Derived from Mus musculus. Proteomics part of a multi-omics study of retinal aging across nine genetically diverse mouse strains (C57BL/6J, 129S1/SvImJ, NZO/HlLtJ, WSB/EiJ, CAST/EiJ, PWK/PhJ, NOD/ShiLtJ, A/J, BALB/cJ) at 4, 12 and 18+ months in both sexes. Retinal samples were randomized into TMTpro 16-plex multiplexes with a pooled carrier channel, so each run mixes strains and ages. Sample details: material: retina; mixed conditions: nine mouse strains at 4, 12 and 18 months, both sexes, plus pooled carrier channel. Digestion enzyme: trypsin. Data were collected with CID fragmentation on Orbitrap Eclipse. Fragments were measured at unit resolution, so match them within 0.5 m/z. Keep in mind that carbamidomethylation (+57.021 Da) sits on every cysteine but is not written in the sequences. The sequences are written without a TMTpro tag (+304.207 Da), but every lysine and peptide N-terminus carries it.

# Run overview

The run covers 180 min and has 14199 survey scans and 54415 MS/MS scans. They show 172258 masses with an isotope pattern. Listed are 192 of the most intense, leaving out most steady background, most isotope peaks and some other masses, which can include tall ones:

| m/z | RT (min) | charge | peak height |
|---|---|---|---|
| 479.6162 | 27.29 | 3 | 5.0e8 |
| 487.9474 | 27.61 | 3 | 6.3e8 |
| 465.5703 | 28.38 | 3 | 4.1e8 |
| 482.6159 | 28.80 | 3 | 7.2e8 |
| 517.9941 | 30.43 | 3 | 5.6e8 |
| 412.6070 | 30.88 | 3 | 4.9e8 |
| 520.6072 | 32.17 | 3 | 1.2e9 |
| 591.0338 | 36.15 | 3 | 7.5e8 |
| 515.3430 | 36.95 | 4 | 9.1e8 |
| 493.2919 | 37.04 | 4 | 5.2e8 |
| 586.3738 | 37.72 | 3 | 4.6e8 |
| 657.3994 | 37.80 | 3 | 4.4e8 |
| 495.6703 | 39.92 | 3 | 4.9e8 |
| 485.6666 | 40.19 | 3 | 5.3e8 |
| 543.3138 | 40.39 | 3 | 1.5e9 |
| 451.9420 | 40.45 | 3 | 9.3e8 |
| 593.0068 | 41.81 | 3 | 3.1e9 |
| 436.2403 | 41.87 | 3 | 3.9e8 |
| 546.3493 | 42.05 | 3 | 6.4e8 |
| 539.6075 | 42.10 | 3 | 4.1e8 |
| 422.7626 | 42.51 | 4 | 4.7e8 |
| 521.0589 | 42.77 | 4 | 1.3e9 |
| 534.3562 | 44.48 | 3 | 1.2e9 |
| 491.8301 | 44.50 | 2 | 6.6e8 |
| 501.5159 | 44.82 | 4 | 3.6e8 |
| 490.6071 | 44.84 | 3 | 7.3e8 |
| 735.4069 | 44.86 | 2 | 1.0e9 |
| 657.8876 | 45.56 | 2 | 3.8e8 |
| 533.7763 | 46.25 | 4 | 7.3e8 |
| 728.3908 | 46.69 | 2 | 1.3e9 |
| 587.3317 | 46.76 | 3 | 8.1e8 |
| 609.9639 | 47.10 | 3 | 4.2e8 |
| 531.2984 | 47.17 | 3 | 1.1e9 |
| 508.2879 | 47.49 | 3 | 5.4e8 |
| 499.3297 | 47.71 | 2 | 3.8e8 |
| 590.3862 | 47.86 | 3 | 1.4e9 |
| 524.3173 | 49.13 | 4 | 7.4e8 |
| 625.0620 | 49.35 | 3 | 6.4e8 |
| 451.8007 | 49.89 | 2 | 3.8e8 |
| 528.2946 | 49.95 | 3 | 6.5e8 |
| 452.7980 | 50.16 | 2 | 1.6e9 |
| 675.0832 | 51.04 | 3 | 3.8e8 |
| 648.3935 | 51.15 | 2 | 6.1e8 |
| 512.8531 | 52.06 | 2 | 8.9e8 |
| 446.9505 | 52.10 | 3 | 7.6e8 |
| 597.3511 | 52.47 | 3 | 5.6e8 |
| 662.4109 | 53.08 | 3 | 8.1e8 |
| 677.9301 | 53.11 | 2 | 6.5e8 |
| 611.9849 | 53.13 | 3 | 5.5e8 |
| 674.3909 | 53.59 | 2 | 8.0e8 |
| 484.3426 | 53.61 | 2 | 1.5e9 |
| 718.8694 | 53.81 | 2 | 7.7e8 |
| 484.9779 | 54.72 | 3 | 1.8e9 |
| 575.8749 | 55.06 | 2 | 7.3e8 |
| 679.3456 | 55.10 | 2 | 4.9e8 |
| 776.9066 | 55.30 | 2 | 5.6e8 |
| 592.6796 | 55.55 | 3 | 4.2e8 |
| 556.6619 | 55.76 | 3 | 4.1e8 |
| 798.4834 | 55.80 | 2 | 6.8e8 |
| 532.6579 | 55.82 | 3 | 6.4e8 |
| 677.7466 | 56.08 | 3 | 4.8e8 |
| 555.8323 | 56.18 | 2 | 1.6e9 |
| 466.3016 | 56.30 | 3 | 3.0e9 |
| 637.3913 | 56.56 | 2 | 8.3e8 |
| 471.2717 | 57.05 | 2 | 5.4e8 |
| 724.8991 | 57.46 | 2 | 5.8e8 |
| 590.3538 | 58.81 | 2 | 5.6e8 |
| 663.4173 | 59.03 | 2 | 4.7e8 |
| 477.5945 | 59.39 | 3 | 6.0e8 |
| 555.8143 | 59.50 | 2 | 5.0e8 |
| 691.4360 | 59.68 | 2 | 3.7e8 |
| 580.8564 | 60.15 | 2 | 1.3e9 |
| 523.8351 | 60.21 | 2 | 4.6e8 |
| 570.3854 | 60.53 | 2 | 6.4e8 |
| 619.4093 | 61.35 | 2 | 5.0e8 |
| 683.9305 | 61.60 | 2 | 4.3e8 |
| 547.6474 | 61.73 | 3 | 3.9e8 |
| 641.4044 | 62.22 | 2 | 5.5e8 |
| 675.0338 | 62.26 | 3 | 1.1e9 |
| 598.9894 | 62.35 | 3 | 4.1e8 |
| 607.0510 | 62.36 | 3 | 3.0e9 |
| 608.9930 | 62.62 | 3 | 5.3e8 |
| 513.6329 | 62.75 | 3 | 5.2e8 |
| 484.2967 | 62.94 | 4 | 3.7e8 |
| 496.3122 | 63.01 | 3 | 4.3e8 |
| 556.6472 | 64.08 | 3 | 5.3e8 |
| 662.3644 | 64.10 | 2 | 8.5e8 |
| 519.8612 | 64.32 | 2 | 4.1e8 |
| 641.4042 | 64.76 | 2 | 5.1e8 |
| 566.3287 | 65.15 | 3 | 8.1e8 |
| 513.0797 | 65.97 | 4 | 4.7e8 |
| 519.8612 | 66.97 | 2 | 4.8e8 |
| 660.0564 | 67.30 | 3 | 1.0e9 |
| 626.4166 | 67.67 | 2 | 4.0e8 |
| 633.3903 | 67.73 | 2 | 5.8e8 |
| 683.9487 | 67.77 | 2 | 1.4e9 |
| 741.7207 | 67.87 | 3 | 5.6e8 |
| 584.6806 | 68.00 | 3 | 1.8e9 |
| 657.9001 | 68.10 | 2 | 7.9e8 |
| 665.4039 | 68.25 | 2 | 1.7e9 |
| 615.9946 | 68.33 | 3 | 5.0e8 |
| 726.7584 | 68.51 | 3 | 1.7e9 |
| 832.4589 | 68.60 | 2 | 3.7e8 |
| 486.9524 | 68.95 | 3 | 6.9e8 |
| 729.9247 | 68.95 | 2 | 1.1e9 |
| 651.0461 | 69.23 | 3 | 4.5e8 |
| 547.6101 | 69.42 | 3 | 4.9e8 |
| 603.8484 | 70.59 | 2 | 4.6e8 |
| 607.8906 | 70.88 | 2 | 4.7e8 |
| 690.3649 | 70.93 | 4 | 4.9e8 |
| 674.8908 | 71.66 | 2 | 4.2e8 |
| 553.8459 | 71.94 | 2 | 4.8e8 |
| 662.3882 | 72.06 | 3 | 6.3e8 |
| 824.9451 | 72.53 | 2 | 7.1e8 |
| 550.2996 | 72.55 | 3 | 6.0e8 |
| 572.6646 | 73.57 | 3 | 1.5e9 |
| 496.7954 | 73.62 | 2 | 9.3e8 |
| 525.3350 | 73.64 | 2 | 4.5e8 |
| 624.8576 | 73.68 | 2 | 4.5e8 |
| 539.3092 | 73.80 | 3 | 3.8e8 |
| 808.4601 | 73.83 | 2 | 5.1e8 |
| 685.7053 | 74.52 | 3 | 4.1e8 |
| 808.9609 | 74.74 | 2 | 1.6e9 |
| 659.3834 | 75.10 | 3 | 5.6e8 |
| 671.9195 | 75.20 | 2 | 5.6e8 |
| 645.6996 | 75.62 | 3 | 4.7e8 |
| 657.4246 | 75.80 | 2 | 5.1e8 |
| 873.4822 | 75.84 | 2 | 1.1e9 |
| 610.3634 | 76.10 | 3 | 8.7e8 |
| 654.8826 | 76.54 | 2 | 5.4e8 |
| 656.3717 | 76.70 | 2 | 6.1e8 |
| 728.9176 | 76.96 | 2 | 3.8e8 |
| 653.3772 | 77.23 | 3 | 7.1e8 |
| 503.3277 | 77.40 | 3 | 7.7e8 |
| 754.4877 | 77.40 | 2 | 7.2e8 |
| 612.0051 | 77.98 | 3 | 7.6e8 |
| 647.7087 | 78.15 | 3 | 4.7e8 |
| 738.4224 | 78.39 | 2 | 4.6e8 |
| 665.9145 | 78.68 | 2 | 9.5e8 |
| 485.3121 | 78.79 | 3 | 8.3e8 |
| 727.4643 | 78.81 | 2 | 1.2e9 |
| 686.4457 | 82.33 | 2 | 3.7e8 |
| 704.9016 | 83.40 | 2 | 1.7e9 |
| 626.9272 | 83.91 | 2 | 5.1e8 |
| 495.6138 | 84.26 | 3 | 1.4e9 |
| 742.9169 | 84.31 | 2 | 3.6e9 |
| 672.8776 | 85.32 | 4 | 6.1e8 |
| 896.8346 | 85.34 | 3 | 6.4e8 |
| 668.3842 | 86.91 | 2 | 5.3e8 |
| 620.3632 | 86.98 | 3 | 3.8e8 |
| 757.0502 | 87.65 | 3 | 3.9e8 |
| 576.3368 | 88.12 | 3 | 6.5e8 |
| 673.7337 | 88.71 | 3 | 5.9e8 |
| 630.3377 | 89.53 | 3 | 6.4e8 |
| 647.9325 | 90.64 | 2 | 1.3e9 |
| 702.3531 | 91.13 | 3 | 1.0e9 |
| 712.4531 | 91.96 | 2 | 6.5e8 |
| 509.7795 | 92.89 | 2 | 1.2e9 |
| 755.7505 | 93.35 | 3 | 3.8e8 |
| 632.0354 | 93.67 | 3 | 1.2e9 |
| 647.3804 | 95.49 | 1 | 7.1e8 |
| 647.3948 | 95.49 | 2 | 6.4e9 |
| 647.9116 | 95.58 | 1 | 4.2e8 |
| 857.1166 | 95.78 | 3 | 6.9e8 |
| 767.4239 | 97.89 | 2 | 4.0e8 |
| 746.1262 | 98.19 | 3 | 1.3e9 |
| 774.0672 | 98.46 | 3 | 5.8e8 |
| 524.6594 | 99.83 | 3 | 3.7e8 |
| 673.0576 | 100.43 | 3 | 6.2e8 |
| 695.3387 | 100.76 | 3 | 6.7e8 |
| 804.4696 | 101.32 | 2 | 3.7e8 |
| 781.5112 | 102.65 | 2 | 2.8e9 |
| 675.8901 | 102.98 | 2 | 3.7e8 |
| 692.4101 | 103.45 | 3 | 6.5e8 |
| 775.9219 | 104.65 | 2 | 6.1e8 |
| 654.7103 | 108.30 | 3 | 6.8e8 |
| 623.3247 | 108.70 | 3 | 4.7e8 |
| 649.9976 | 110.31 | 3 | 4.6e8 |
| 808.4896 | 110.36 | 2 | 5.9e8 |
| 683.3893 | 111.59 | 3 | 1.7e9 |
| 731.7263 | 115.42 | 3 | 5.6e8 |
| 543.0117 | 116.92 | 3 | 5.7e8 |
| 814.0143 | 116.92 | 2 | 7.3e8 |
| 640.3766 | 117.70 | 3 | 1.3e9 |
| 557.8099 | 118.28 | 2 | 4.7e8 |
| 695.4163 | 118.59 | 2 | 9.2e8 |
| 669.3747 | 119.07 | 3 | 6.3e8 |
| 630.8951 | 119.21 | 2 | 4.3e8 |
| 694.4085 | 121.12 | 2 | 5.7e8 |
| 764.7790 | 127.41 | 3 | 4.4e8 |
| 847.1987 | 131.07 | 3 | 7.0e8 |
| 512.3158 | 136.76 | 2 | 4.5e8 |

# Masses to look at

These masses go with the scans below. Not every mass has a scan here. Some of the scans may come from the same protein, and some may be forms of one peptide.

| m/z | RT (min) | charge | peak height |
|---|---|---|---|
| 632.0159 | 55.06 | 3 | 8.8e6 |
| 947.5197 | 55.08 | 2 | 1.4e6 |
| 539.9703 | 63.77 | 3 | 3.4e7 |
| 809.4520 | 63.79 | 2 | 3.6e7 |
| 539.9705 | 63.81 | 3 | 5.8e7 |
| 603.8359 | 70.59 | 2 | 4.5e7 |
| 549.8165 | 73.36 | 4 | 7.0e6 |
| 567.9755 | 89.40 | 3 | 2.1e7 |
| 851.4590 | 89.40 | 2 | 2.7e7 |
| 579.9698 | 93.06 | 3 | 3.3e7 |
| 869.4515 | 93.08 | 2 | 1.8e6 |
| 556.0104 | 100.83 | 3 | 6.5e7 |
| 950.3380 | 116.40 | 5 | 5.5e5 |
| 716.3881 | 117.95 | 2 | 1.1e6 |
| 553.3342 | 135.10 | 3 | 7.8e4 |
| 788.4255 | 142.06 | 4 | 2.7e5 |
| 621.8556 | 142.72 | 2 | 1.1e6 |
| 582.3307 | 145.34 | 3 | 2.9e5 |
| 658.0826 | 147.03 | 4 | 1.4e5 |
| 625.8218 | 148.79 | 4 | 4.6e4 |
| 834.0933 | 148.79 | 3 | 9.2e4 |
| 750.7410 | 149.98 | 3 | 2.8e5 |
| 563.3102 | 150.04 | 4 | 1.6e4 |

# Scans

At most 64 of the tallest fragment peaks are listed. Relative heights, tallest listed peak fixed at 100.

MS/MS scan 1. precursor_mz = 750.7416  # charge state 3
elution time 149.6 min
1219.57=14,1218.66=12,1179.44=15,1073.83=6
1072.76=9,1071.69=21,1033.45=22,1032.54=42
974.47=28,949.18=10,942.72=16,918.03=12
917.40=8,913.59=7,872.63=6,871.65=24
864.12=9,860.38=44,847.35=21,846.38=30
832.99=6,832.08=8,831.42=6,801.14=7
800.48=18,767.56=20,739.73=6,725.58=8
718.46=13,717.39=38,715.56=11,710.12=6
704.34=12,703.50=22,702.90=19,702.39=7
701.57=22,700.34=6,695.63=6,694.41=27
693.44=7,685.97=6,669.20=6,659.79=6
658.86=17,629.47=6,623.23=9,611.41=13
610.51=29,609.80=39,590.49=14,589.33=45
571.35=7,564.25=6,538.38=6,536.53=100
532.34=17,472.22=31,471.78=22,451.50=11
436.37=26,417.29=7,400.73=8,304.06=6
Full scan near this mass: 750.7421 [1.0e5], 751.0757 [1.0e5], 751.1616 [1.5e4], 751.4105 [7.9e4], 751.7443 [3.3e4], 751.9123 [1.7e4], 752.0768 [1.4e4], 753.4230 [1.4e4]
Peptide: VALLVAAEFWEQGDLER
Confidence in the match: 0.99
Source protein: Rod cGMP-specific 3',5'-cyclic phosphodiesterase subunit beta (Pde6b, P23440) (or a close relative)
Fragment ions: y2 +ER = 304.06; y3 +L = 417.29; y4 +D = 532.34; y5 +G = 589.33; y6 +Q = 717.39; y7 +E = 846.38; y8 +W = 1032.54; b4 = 701.57; b5 +V = 800.48; b6 +A = 871.65; b6^2 = 436.37; b7 +A = 942.72; b8 +E = 1071.69; b8^2 = 536.53; b9 +F = 1218.66; b9^2 = 609.80; b10^2 +W = 702.90; b11^2 +E = 767.56; b13^2 +QG = 860.38; b15^2 +DL = 974.47; y5-18 = 571.35; y6-17 = 700.34; b4 iso1 = 702.39; y6 iso1 = 718.46; y7 iso1 = 847.35; b6 iso1 = 872.63; y8 iso1 = 1033.45; b8 iso1 = 1072.76

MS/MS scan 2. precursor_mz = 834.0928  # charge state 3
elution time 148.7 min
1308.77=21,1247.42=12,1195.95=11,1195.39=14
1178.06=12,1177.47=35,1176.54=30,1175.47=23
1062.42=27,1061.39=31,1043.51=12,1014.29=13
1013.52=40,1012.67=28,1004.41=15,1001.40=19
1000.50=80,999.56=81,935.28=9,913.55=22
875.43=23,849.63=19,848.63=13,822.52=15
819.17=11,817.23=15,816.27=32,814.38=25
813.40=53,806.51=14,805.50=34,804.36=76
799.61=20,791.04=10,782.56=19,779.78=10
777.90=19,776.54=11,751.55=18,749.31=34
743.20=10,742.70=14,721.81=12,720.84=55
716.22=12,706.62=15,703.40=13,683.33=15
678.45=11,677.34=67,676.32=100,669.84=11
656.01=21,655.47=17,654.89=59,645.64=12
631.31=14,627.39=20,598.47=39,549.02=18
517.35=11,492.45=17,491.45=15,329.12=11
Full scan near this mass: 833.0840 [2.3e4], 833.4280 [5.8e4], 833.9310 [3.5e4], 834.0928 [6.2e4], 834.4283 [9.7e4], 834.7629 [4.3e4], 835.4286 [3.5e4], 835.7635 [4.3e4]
Peptide: FFDVWPVLMGEAQPYSGPR
Confidence in the match: 0.99
Source protein: Rod cGMP-specific 3',5'-cyclic phosphodiesterase subunit beta (Pde6b, P23440)
Fragment ions: y3 +GPR = 329.12; y6 +PYS = 676.32; y7 +Q = 804.36; y8 +A = 875.43; y9 +E = 1004.41; y10 +G = 1061.39; y14^2 = 751.55; b5 = 999.56; b7^2 +PV = 598.47; b8 +L = 1308.77; b8^2 = 654.89; b9^2 +M = 720.84; b10^2 +G = 749.31; y11-17 = 1175.47; b4 or b11^2 = 813.40; b15^2 or y10-18 = 1043.51; y7 iso1 = 805.50

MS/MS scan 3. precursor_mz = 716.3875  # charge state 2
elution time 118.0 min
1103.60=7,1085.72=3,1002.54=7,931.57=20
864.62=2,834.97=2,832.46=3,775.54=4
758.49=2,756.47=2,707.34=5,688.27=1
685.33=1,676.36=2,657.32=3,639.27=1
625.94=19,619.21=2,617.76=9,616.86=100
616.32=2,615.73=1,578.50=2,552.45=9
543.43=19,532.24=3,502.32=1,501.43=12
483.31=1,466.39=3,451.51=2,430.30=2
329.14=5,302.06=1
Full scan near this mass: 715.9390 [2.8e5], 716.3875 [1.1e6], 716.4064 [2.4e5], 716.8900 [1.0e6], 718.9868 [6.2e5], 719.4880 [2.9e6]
Peptide: EEIVGVATFY
Confidence in the match: 0.99
Source protein: Rod cGMP-specific 3',5'-cyclic phosphodiesterase subunit beta (Pde6b, P23440) (or a close relative)
Fragment ions: y2 +FY = 329.14; y4 +AT = 501.43; y6 +GV = 657.32; y7 +V = 756.47; b3 +EEI = 676.36; b4 +V = 775.54; b5 +G = 832.46; b6 +V = 931.57; b7 +A = 1002.54; b8 +T = 1103.60; y6-18 = 639.27; b4-17 = 758.49; b8-18 = 1085.72; p-18^2 = 707.34; y4 iso1 = 502.32

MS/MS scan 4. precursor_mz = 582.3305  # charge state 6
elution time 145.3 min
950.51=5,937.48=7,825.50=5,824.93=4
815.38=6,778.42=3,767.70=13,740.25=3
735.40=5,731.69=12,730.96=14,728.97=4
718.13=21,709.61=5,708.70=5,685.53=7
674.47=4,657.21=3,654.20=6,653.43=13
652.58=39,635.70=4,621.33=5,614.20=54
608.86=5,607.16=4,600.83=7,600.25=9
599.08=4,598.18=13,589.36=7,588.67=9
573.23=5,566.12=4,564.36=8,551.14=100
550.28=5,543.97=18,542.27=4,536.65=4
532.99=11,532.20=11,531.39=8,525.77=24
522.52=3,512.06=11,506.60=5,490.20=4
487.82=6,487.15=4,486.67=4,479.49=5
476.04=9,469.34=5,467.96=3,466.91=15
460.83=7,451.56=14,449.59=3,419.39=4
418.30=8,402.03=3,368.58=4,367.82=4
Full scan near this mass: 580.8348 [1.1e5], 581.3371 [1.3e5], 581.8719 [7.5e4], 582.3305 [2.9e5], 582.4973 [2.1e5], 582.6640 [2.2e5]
Peptide: IIGFGSALLEEVDPNPANFVGAGIIHTK with an M+1 precursor
Confidence in the match: 0.98
Source protein: AP-2 complex subunit alpha-2 (Ap2a2, P17427)
Fragment ions: y1 +K = 451.56; y8^2 = 551.14; y11^2 +NFV = 730.96; y15^3 = 614.20; y16^3 +D = 652.58; b1 +I = 418.30; b2 +I = 531.39; b3 +G = 588.67; b7 = 950.51; b7^2 = 476.04; b11^2 = 718.13; b12^2 +V = 767.70

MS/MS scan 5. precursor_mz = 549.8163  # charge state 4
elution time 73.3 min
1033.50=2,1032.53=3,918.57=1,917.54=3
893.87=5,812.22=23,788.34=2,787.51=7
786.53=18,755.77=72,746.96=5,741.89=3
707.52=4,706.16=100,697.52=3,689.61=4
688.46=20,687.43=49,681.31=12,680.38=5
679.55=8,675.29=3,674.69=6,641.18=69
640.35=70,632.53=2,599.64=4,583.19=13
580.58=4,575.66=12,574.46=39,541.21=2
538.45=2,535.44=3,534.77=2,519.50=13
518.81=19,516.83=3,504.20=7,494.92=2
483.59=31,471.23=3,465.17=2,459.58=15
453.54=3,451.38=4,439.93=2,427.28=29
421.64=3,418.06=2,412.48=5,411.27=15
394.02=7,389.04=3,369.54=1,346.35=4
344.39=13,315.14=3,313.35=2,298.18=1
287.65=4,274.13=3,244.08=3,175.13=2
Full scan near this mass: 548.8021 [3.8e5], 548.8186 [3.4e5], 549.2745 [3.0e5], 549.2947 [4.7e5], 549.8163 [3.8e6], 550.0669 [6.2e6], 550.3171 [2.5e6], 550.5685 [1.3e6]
Peptide: KDIAQDMVLYHVR
Confidence in the match: 0.99
Source protein: Rod cGMP-specific 3',5'-cyclic phosphodiesterase subunit beta (Pde6b, P23440)
Fragment ions: y1 +R = 175.13; y2 +V = 274.13; y3 +H = 411.27; y4 +Y = 574.46; y5 +L = 687.43; y5^2 = 344.39; y6 +V = 786.53; y6^2 = 394.02; y7 +M = 917.54; y7^2 = 459.58; y8 +D = 1032.53; y8^2 = 516.83; b3^2 +KDI = 483.59; b4^2 +A = 518.81; b5^2 +Q = 583.19; b6^2 +D = 640.35; b7^2 +M = 706.16; b8^2 +V = 755.77; b9^2 +L = 812.22; y4 iso1 = 575.66; y5 iso1 = 688.46; y6 iso1 = 787.51; y7 iso1 = 918.57; y8 iso1 = 1033.50

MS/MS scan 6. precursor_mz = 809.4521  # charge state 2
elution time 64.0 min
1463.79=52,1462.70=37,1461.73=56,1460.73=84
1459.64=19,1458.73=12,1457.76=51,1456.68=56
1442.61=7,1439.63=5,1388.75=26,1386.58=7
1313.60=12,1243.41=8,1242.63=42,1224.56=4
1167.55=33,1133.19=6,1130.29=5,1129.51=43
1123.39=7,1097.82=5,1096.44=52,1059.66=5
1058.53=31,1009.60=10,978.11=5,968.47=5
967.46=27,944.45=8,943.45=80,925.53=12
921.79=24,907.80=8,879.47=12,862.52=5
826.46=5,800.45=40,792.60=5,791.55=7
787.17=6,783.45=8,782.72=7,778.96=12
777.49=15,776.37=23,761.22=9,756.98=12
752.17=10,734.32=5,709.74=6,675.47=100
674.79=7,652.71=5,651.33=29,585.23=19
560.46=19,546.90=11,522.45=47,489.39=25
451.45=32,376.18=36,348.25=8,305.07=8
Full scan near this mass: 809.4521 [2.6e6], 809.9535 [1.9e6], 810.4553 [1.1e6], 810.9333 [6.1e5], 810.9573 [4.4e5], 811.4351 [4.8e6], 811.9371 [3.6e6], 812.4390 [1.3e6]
Peptide: ALADEYEAK
Confidence in the match: 0.99
Source protein: Rod cGMP-specific 3',5'-cyclic phosphodiesterase subunit beta (Pde6b, P23440) (or a close relative)
Fragment ions: y1 +K = 451.45; y2 +A = 522.45; y3 +E = 651.33; y5 +EY = 943.45; y6 +D = 1058.53; y7 +A = 1129.51; y8 +L = 1242.63; b1 +A = 376.18; b2 +L = 489.39; b3 +A = 560.46; b4 +D = 675.47; b6 +EY = 967.46; b7 +E = 1096.44; b8 +A = 1167.55; y5-18 = 925.53; y8-18 = 1224.56; a1 = 348.25; a5 = 776.37; p-18^2 = 800.45; y5 iso1 = 944.45; b6 iso1 = 968.47; y6 iso1 = 1059.66

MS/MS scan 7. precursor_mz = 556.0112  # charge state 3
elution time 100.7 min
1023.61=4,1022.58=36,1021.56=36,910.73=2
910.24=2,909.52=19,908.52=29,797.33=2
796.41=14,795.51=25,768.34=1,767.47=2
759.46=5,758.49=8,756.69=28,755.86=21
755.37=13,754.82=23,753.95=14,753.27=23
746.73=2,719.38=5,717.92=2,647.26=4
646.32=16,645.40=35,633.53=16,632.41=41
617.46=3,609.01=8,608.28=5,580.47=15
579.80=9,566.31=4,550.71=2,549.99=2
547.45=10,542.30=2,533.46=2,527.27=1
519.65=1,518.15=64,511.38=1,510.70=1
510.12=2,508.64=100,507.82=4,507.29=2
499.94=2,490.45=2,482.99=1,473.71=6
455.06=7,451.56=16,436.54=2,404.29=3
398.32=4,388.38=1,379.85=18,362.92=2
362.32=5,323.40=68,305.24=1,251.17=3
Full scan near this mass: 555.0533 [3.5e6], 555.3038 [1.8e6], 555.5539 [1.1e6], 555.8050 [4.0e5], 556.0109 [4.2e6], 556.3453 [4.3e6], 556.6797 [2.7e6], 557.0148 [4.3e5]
Peptide: VIDYILHGK
Confidence in the match: 0.99
Source protein: Rod cGMP-specific 3',5'-cyclic phosphodiesterase subunit beta (Pde6b, P23440) (or a close relative)
Fragment ions: y3 +HGK = 645.40; y3^2 = 323.40; y4 +L = 758.49; y4^2 = 379.85; y5^2 +I = 436.54; y6^2 +Y = 518.15; b1 +V = 404.29; b3 +ID = 632.41; b4 +Y = 795.51; b4^2 = 398.32; b5 +I = 908.52; b6 +L = 1021.56; b7^2 +H = 579.80; b8^2 +G = 608.28; y7-18^2 = 566.31; p-18^3 = 549.99; b3 iso1 = 633.53; y3 iso1 = 646.32; y4 iso1 = 759.46; b4 iso1 = 796.41; b5 iso1 = 909.52

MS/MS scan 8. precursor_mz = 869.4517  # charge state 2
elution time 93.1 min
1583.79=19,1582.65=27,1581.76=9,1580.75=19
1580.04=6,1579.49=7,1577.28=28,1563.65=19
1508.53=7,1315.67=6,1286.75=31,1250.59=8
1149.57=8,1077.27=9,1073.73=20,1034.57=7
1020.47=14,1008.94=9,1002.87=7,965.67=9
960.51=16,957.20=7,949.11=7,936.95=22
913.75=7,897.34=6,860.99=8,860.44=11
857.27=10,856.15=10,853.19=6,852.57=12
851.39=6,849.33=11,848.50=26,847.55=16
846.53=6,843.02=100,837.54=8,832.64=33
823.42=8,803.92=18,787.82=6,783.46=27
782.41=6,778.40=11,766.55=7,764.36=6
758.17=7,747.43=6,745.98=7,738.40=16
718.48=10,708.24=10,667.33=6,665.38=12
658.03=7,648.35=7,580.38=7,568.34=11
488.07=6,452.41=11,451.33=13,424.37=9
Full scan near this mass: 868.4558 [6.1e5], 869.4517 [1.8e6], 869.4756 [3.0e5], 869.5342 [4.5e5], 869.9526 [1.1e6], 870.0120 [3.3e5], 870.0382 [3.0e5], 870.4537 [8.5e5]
Peptide: FHEEILPMFDR
Confidence in the match: 0.99
Source protein: Rod cGMP-specific 3',5'-cyclic phosphodiesterase subunit beta (Pde6b, P23440)
Fragment ions: y4 = 568.34; y5 +P = 665.38; y6 +L = 778.40; y8 +EI = 1020.47; y9 +E = 1149.57; y10 +H = 1286.75; b3 +FHE = 718.48; b4 +E = 847.55; b5 +I = 960.51; b6 +L = 1073.73; b10 = 1563.65; y5-17 = 648.35; a1 = 424.37; p-18^2 = 860.44

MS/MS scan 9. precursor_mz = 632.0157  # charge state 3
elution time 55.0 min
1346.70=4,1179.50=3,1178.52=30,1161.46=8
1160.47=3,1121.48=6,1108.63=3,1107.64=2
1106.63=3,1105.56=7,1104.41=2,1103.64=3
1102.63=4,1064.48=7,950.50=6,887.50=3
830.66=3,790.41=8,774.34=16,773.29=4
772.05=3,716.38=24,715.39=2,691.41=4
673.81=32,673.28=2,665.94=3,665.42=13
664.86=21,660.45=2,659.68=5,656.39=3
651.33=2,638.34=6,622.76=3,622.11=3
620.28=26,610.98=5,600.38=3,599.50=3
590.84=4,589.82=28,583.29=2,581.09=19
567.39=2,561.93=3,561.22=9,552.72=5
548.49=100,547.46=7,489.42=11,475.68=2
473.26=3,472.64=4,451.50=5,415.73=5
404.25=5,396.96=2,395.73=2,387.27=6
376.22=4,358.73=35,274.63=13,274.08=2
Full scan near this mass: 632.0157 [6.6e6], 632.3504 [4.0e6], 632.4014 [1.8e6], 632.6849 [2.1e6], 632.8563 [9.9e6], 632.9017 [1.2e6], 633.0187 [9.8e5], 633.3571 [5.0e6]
Peptide: VGTEVCNGGPAPK
Confidence in the match: 0.99
Source protein: Rod cGMP-specific 3',5'-cyclic phosphodiesterase subunit beta (Pde6b, P23440)
Fragment ions: y2 +PK = 548.49; y2^2 = 274.63; y4 +PA = 716.38; y4^2 = 358.73; y6^2 +GG = 415.73; y7^2 +N = 472.64; b1 +V = 404.25; b4 +GTE = 691.41; b5 +V = 790.41; b6 +C = 950.50; b6^2 = 475.68; b7 +N = 1064.48; b8 +G = 1121.48; b8^2 = 561.22; b9 +G = 1178.52; b9^2 = 589.82; b10^2 +P = 638.34; b11 +A = 1346.70; b11^2 = 673.81; b9-17 = 1161.46; b11-18^2 = 664.86; a1 = 376.22; b9 iso1 = 1179.50

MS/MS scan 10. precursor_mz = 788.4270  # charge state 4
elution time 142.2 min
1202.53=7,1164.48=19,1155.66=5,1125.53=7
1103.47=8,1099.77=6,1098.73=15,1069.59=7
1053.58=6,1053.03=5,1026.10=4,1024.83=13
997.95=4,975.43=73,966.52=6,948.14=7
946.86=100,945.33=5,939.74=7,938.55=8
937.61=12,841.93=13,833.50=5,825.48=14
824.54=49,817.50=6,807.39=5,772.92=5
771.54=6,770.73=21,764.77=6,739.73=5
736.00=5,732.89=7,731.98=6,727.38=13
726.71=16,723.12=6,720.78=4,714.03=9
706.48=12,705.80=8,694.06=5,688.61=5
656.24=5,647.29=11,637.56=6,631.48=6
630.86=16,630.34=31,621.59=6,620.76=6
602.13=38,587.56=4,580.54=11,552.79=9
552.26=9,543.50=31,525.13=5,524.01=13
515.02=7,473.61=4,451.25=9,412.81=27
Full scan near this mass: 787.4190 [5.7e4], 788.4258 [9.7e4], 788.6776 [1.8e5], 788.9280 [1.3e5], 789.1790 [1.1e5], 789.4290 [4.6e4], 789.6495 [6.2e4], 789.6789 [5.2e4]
Peptide: GYYEQTGVGPLPVVLFNGMPFEK
Confidence in the match: 0.99
Source protein: UDP-glucose:glycoprotein glucosyltransferase 1 (Uggt1, Q6P5E4)
Fragment ions: y1 +K = 451.25; y2 +E = 580.54; y3 +F = 727.38; y4 +P = 824.54; y4^2 = 412.81; y12^2 = 841.93; y14^2 +PL = 946.86; y15^2 +G = 975.43; y16^2 +V = 1024.83; y17^2 +G = 1053.03; b4 = 817.50; b5 +Q = 945.33; b6^2 +T = 524.01; b7 +G = 1103.47; b7^2 = 552.26; b8 +V = 1202.53; b8^2 = 602.13; b9^2 +G = 630.34; b18^2 = 1098.73; b19^2 +M = 1164.48; y5-18 or y14-18^2 = 937.61; y4 iso1 = 825.48

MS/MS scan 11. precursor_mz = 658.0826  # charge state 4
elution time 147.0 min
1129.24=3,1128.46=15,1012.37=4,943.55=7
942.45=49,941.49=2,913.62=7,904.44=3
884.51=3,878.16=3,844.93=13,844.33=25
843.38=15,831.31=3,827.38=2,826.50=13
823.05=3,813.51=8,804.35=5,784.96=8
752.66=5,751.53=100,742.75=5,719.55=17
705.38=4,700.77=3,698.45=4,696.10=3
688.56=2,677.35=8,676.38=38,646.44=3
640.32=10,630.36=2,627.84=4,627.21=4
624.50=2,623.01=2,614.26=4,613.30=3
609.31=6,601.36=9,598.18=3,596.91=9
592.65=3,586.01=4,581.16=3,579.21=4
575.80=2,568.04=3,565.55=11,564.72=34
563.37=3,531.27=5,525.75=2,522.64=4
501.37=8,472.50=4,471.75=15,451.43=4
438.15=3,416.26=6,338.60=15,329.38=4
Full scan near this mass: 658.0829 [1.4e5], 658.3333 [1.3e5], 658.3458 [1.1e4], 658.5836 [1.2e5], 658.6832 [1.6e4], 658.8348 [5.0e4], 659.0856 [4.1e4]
Compared with scan 2, this peptide measures about 129.04 Da heavier. Shared peaks include that scan's y6 and y14^2. Shifted by that mass, divided by the ion's charge: scan 2's b5 to 1128.46 (b6 here), b8^2 to 719.55 (b9^2 here), b9^2 to 784.96 (b10^2 here).
Peptide: EFFDVWPVLMGEAQPYSGPR
Confidence in the match: 0.99
Source protein: Rod cGMP-specific 3',5'-cyclic phosphodiesterase subunit beta (Pde6b, P23440)
Fragment ions: y4 = 416.26; y5 +Y = 579.21; y6 +P = 676.38; y6^2 = 338.60; y10^2 = 531.27; y11^2 +M = 596.91; y14^2 +PVL = 751.53; y15^2 +W = 844.33; b2 +EF = 581.16; b4 +FD = 843.38; b5 +V = 942.45; b5^2 = 471.75; b6 +W = 1128.46; b6^2 = 564.72; b9^2 +PVL = 719.55; b10^2 +M = 784.96; y6 iso1 = 677.35; b5 iso1 = 943.55

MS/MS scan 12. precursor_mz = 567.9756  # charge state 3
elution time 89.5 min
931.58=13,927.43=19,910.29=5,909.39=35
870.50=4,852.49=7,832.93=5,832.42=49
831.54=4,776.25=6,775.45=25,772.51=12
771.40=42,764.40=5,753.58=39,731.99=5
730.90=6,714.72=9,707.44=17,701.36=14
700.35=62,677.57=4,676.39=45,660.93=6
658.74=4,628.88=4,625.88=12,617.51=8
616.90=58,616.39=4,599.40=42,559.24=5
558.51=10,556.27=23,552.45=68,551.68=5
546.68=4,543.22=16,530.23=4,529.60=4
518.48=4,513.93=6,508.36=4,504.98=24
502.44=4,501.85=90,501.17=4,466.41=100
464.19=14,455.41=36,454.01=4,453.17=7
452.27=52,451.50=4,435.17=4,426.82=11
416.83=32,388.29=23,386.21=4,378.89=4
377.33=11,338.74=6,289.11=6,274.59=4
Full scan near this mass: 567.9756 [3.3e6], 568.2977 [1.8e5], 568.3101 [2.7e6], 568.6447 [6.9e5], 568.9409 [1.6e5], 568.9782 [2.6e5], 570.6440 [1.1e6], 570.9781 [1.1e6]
Compared with scan 3, the neutral mass is about 270.14 Da heavier. Recurring here: scan 3's b3, b4, b5 and b6. Shifted by that mass: scan 3's y2 to 599.40 (y4 here), y4 to 771.40 (y6 here), y6 to 927.43 (y8 here).
Peptide: EEIVGVATFYNR
Confidence in the match: 0.99
Source protein: Rod cGMP-specific 3',5'-cyclic phosphodiesterase subunit beta (Pde6b, P23440) (or a close relative)
Fragment ions: y2 +NR = 289.11; y3 +Y = 452.27; y4 +F = 599.40; y5 +T = 700.35; y6 +A = 771.40; y6^2 = 386.21; y7 +V = 870.50; y8 +G = 927.43; y8^2 = 464.19; y9^2 +V = 513.93; b3 +EEI = 676.39; b4 +V = 775.45; b4^2 = 388.29; b5 +G = 832.42; b6 +V = 931.58; b6^2 = 466.41; b7^2 +A = 501.85; b8^2 +T = 552.45; b10^2 +FY = 707.44; b11^2 +N = 764.40; y3-17 = 435.17; y6-18^2 = 377.33; y7-18 = 852.49; y7-18^2 = 426.82; y9-18^2 = 504.98; b8-18^2 = 543.22; b9-18^2 = 616.90; b9^2 or y11-18^2 = 625.88; y3 iso1 = 453.17; b3 iso1 = 677.57; y5 iso1 = 701.36; y6 iso1 = 772.51

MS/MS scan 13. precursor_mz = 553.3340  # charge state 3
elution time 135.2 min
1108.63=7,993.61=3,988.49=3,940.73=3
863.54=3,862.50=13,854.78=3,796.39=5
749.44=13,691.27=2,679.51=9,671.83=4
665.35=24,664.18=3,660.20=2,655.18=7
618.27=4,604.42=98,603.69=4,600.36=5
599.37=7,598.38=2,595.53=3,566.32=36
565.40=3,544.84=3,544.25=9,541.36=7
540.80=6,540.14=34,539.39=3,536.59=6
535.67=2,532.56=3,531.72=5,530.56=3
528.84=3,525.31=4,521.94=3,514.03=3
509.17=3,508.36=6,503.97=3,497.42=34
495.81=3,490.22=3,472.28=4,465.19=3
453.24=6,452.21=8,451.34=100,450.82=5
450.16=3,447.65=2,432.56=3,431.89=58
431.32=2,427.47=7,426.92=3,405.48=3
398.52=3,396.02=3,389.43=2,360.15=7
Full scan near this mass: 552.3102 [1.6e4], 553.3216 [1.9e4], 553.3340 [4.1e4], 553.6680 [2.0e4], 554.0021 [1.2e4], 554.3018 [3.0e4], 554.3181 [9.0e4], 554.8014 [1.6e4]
Peptide: LLSMLMDVK
Confidence in the match: 0.99
Source protein: Rho GTPase-activating protein 10 (Arhgap10, Q6Y5D8)
Fragment ions: y1 +K = 451.34; y3 +DV = 665.35; y4 +M = 796.39; b4 = 749.44; b5 +L = 862.50; b5^2 = 431.89; b6 +M = 993.61; b6^2 = 497.42; b7 +D = 1108.63; b8^2 +V = 604.42; y1 iso1 = 452.21; b5 iso1 = 863.54

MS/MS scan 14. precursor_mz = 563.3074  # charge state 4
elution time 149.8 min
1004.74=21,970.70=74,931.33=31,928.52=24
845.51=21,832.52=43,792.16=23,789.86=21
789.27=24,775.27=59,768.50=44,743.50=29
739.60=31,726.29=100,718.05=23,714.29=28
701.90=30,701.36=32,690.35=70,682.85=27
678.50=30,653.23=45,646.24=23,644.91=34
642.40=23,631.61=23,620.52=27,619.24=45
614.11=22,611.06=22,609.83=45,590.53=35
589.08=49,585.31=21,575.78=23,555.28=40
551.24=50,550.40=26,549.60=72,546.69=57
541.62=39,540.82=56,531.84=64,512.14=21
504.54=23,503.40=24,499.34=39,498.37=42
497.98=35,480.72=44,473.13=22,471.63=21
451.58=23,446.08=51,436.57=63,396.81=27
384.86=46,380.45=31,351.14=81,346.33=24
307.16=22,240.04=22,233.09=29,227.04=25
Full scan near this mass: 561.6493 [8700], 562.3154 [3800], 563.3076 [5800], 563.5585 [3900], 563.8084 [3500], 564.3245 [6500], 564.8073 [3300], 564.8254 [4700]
Same neutral mass as scan 1, in a different charge state and at about the same time. The peaks in common include scan 1's b4, b9^2 and y5.
Peptide: VALLVAAEFWEQGDLER
Confidence in the match: 0.90
Source protein: Rod cGMP-specific 3',5'-cyclic phosphodiesterase subunit beta (Pde6b, P23440) (or a close relative)
Fragment ions: y5 = 589.08; y9^2 = 590.53; y11^2 +AE = 690.35; y12^2 +A = 726.29; y13^2 +V = 775.27; b4 = 701.36; b9^2 = 609.83

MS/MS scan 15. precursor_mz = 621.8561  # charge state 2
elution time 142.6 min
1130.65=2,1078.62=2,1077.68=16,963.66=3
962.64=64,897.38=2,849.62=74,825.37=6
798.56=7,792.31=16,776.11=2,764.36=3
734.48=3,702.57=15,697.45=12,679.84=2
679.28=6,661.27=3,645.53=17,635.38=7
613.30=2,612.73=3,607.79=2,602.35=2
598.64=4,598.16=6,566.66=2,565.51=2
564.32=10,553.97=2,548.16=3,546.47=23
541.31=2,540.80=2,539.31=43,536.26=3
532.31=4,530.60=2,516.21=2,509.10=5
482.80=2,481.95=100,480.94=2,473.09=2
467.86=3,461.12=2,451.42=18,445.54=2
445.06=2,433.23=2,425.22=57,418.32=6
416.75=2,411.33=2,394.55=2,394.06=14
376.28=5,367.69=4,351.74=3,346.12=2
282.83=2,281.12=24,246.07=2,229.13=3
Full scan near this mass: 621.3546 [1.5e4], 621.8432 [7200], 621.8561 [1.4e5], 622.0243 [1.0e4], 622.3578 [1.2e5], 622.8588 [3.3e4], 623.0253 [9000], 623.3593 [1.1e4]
Peptide: LQVGFIDF
Confidence in the match: 0.99
Source protein: Rod cGMP-specific 3',5'-cyclic phosphodiesterase subunit beta (Pde6b, P23440) (or a close relative)
Fragment ions: y2 +DF = 281.12; y3 +I = 394.06; y4 +F = 541.31; y6 +VG = 697.45; y7 +Q = 825.37; b1 +L = 418.32; b2 +Q = 546.47; b3 +V = 645.53; b4 +G = 702.57; b5 +F = 849.62; b6 +I = 962.64; b7 +D = 1077.68; y3-18 = 376.28; y6-18 = 679.28; b6 iso1 = 963.66; b7 iso1 = 1078.62

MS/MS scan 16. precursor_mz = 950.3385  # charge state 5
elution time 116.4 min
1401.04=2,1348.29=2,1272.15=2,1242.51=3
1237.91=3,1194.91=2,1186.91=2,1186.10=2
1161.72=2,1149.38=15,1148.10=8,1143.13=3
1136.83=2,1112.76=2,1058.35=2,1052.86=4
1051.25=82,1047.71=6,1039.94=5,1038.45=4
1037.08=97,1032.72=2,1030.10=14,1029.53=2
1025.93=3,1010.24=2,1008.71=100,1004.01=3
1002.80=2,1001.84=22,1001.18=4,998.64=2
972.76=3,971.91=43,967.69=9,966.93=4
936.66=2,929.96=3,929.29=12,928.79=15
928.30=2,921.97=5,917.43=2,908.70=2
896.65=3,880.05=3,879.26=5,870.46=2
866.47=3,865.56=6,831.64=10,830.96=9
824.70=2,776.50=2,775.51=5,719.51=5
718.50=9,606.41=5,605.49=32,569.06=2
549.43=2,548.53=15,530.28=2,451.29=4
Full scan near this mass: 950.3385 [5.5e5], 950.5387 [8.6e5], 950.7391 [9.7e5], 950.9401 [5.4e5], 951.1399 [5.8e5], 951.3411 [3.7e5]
Peptide: IDELPEGAVKPPANKYPIFFFGTHETAFLGPK
Confidence in the match: 0.99
Source protein: Hepatoma-derived growth factor-related protein 3 (Hdgfl3, Q9JMG7)
Fragment ions: y1 +K = 451.29; y2 +P = 548.53; y3 +G = 605.49; y4 +L = 718.50; y5 +F = 865.56; y6 +A = 936.66; y15^2 = 1008.71; y22^3 = 1030.10; b4 = 775.51; b10^2 = 830.96; b23^3 = 1149.38; y2 iso1 = 549.43; y3 iso1 = 606.41; y4 iso1 = 719.51; b4 iso1 = 776.50; y5 iso1 = 866.47

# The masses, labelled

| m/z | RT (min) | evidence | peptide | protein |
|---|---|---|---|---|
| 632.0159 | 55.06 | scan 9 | VGTEVCNGGPAPK | Pde6b |
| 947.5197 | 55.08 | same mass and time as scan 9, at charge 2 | VGTEVCNGGPAPK | Pde6b |
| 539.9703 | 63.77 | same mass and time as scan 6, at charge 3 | ALADEYEAK | Pde6b (or a close relative) |
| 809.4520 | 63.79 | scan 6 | ALADEYEAK | Pde6b (or a close relative) |
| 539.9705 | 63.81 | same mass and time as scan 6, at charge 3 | ALADEYEAK | Pde6b (or a close relative) |
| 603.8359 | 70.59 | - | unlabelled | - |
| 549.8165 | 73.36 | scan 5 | KDIAQDMVLYHVR | Pde6b |
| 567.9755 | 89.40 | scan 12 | EEIVGVATFYNR | Pde6b (or a close relative) |
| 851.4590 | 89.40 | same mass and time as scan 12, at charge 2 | EEIVGVATFYNR | Pde6b (or a close relative) |
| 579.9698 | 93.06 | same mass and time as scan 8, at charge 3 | FHEEILPMFDR | Pde6b |
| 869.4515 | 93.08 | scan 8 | FHEEILPMFDR | Pde6b |
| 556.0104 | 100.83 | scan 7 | VIDYILHGK | Pde6b (or a close relative) |
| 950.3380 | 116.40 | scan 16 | IDELPEGAVKPPANKYPIFFFGTHETAFLGPK | Hdgfl3 |
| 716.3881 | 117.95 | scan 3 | EEIVGVATFY | Pde6b (or a close relative) |
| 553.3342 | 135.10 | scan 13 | LLSMLMDVK | Arhgap10 |
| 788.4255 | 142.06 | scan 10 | GYYEQTGVGPLPVVLFNGMPFEK | Uggt1 |
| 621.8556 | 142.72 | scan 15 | LQVGFIDF | Pde6b (or a close relative) |
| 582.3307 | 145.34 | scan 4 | IIGFGSALLEEVDPNPANFVGAGIIHTK with an M+1 precursor | Ap2a2 |
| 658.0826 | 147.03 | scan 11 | EFFDVWPVLMGEAQPYSGPR | Pde6b |
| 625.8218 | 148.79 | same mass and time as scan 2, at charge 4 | FFDVWPVLMGEAQPYSGPR | Pde6b |
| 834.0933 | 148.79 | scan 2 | FFDVWPVLMGEAQPYSGPR | Pde6b |
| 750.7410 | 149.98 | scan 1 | VALLVAAEFWEQGDLER | Pde6b (or a close relative) |
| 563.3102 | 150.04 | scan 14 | VALLVAAEFWEQGDLER | Pde6b (or a close relative) |

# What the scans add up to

- Scans 1, 2, 3, 5, 6, 7, 8, 9, 11, 12, 14 and 15: 11 peptides of Rod cGMP-specific 3',5'-cyclic phosphodiesterase subunit beta (Pde6b, P23440). These scans cover residues 285-304, 316-324, 393-404, 445-457, 732-748, 770-777, 789-799, 809-817 and 837-849 of its 856 residues. 6 of the peptides could also come from a close relative.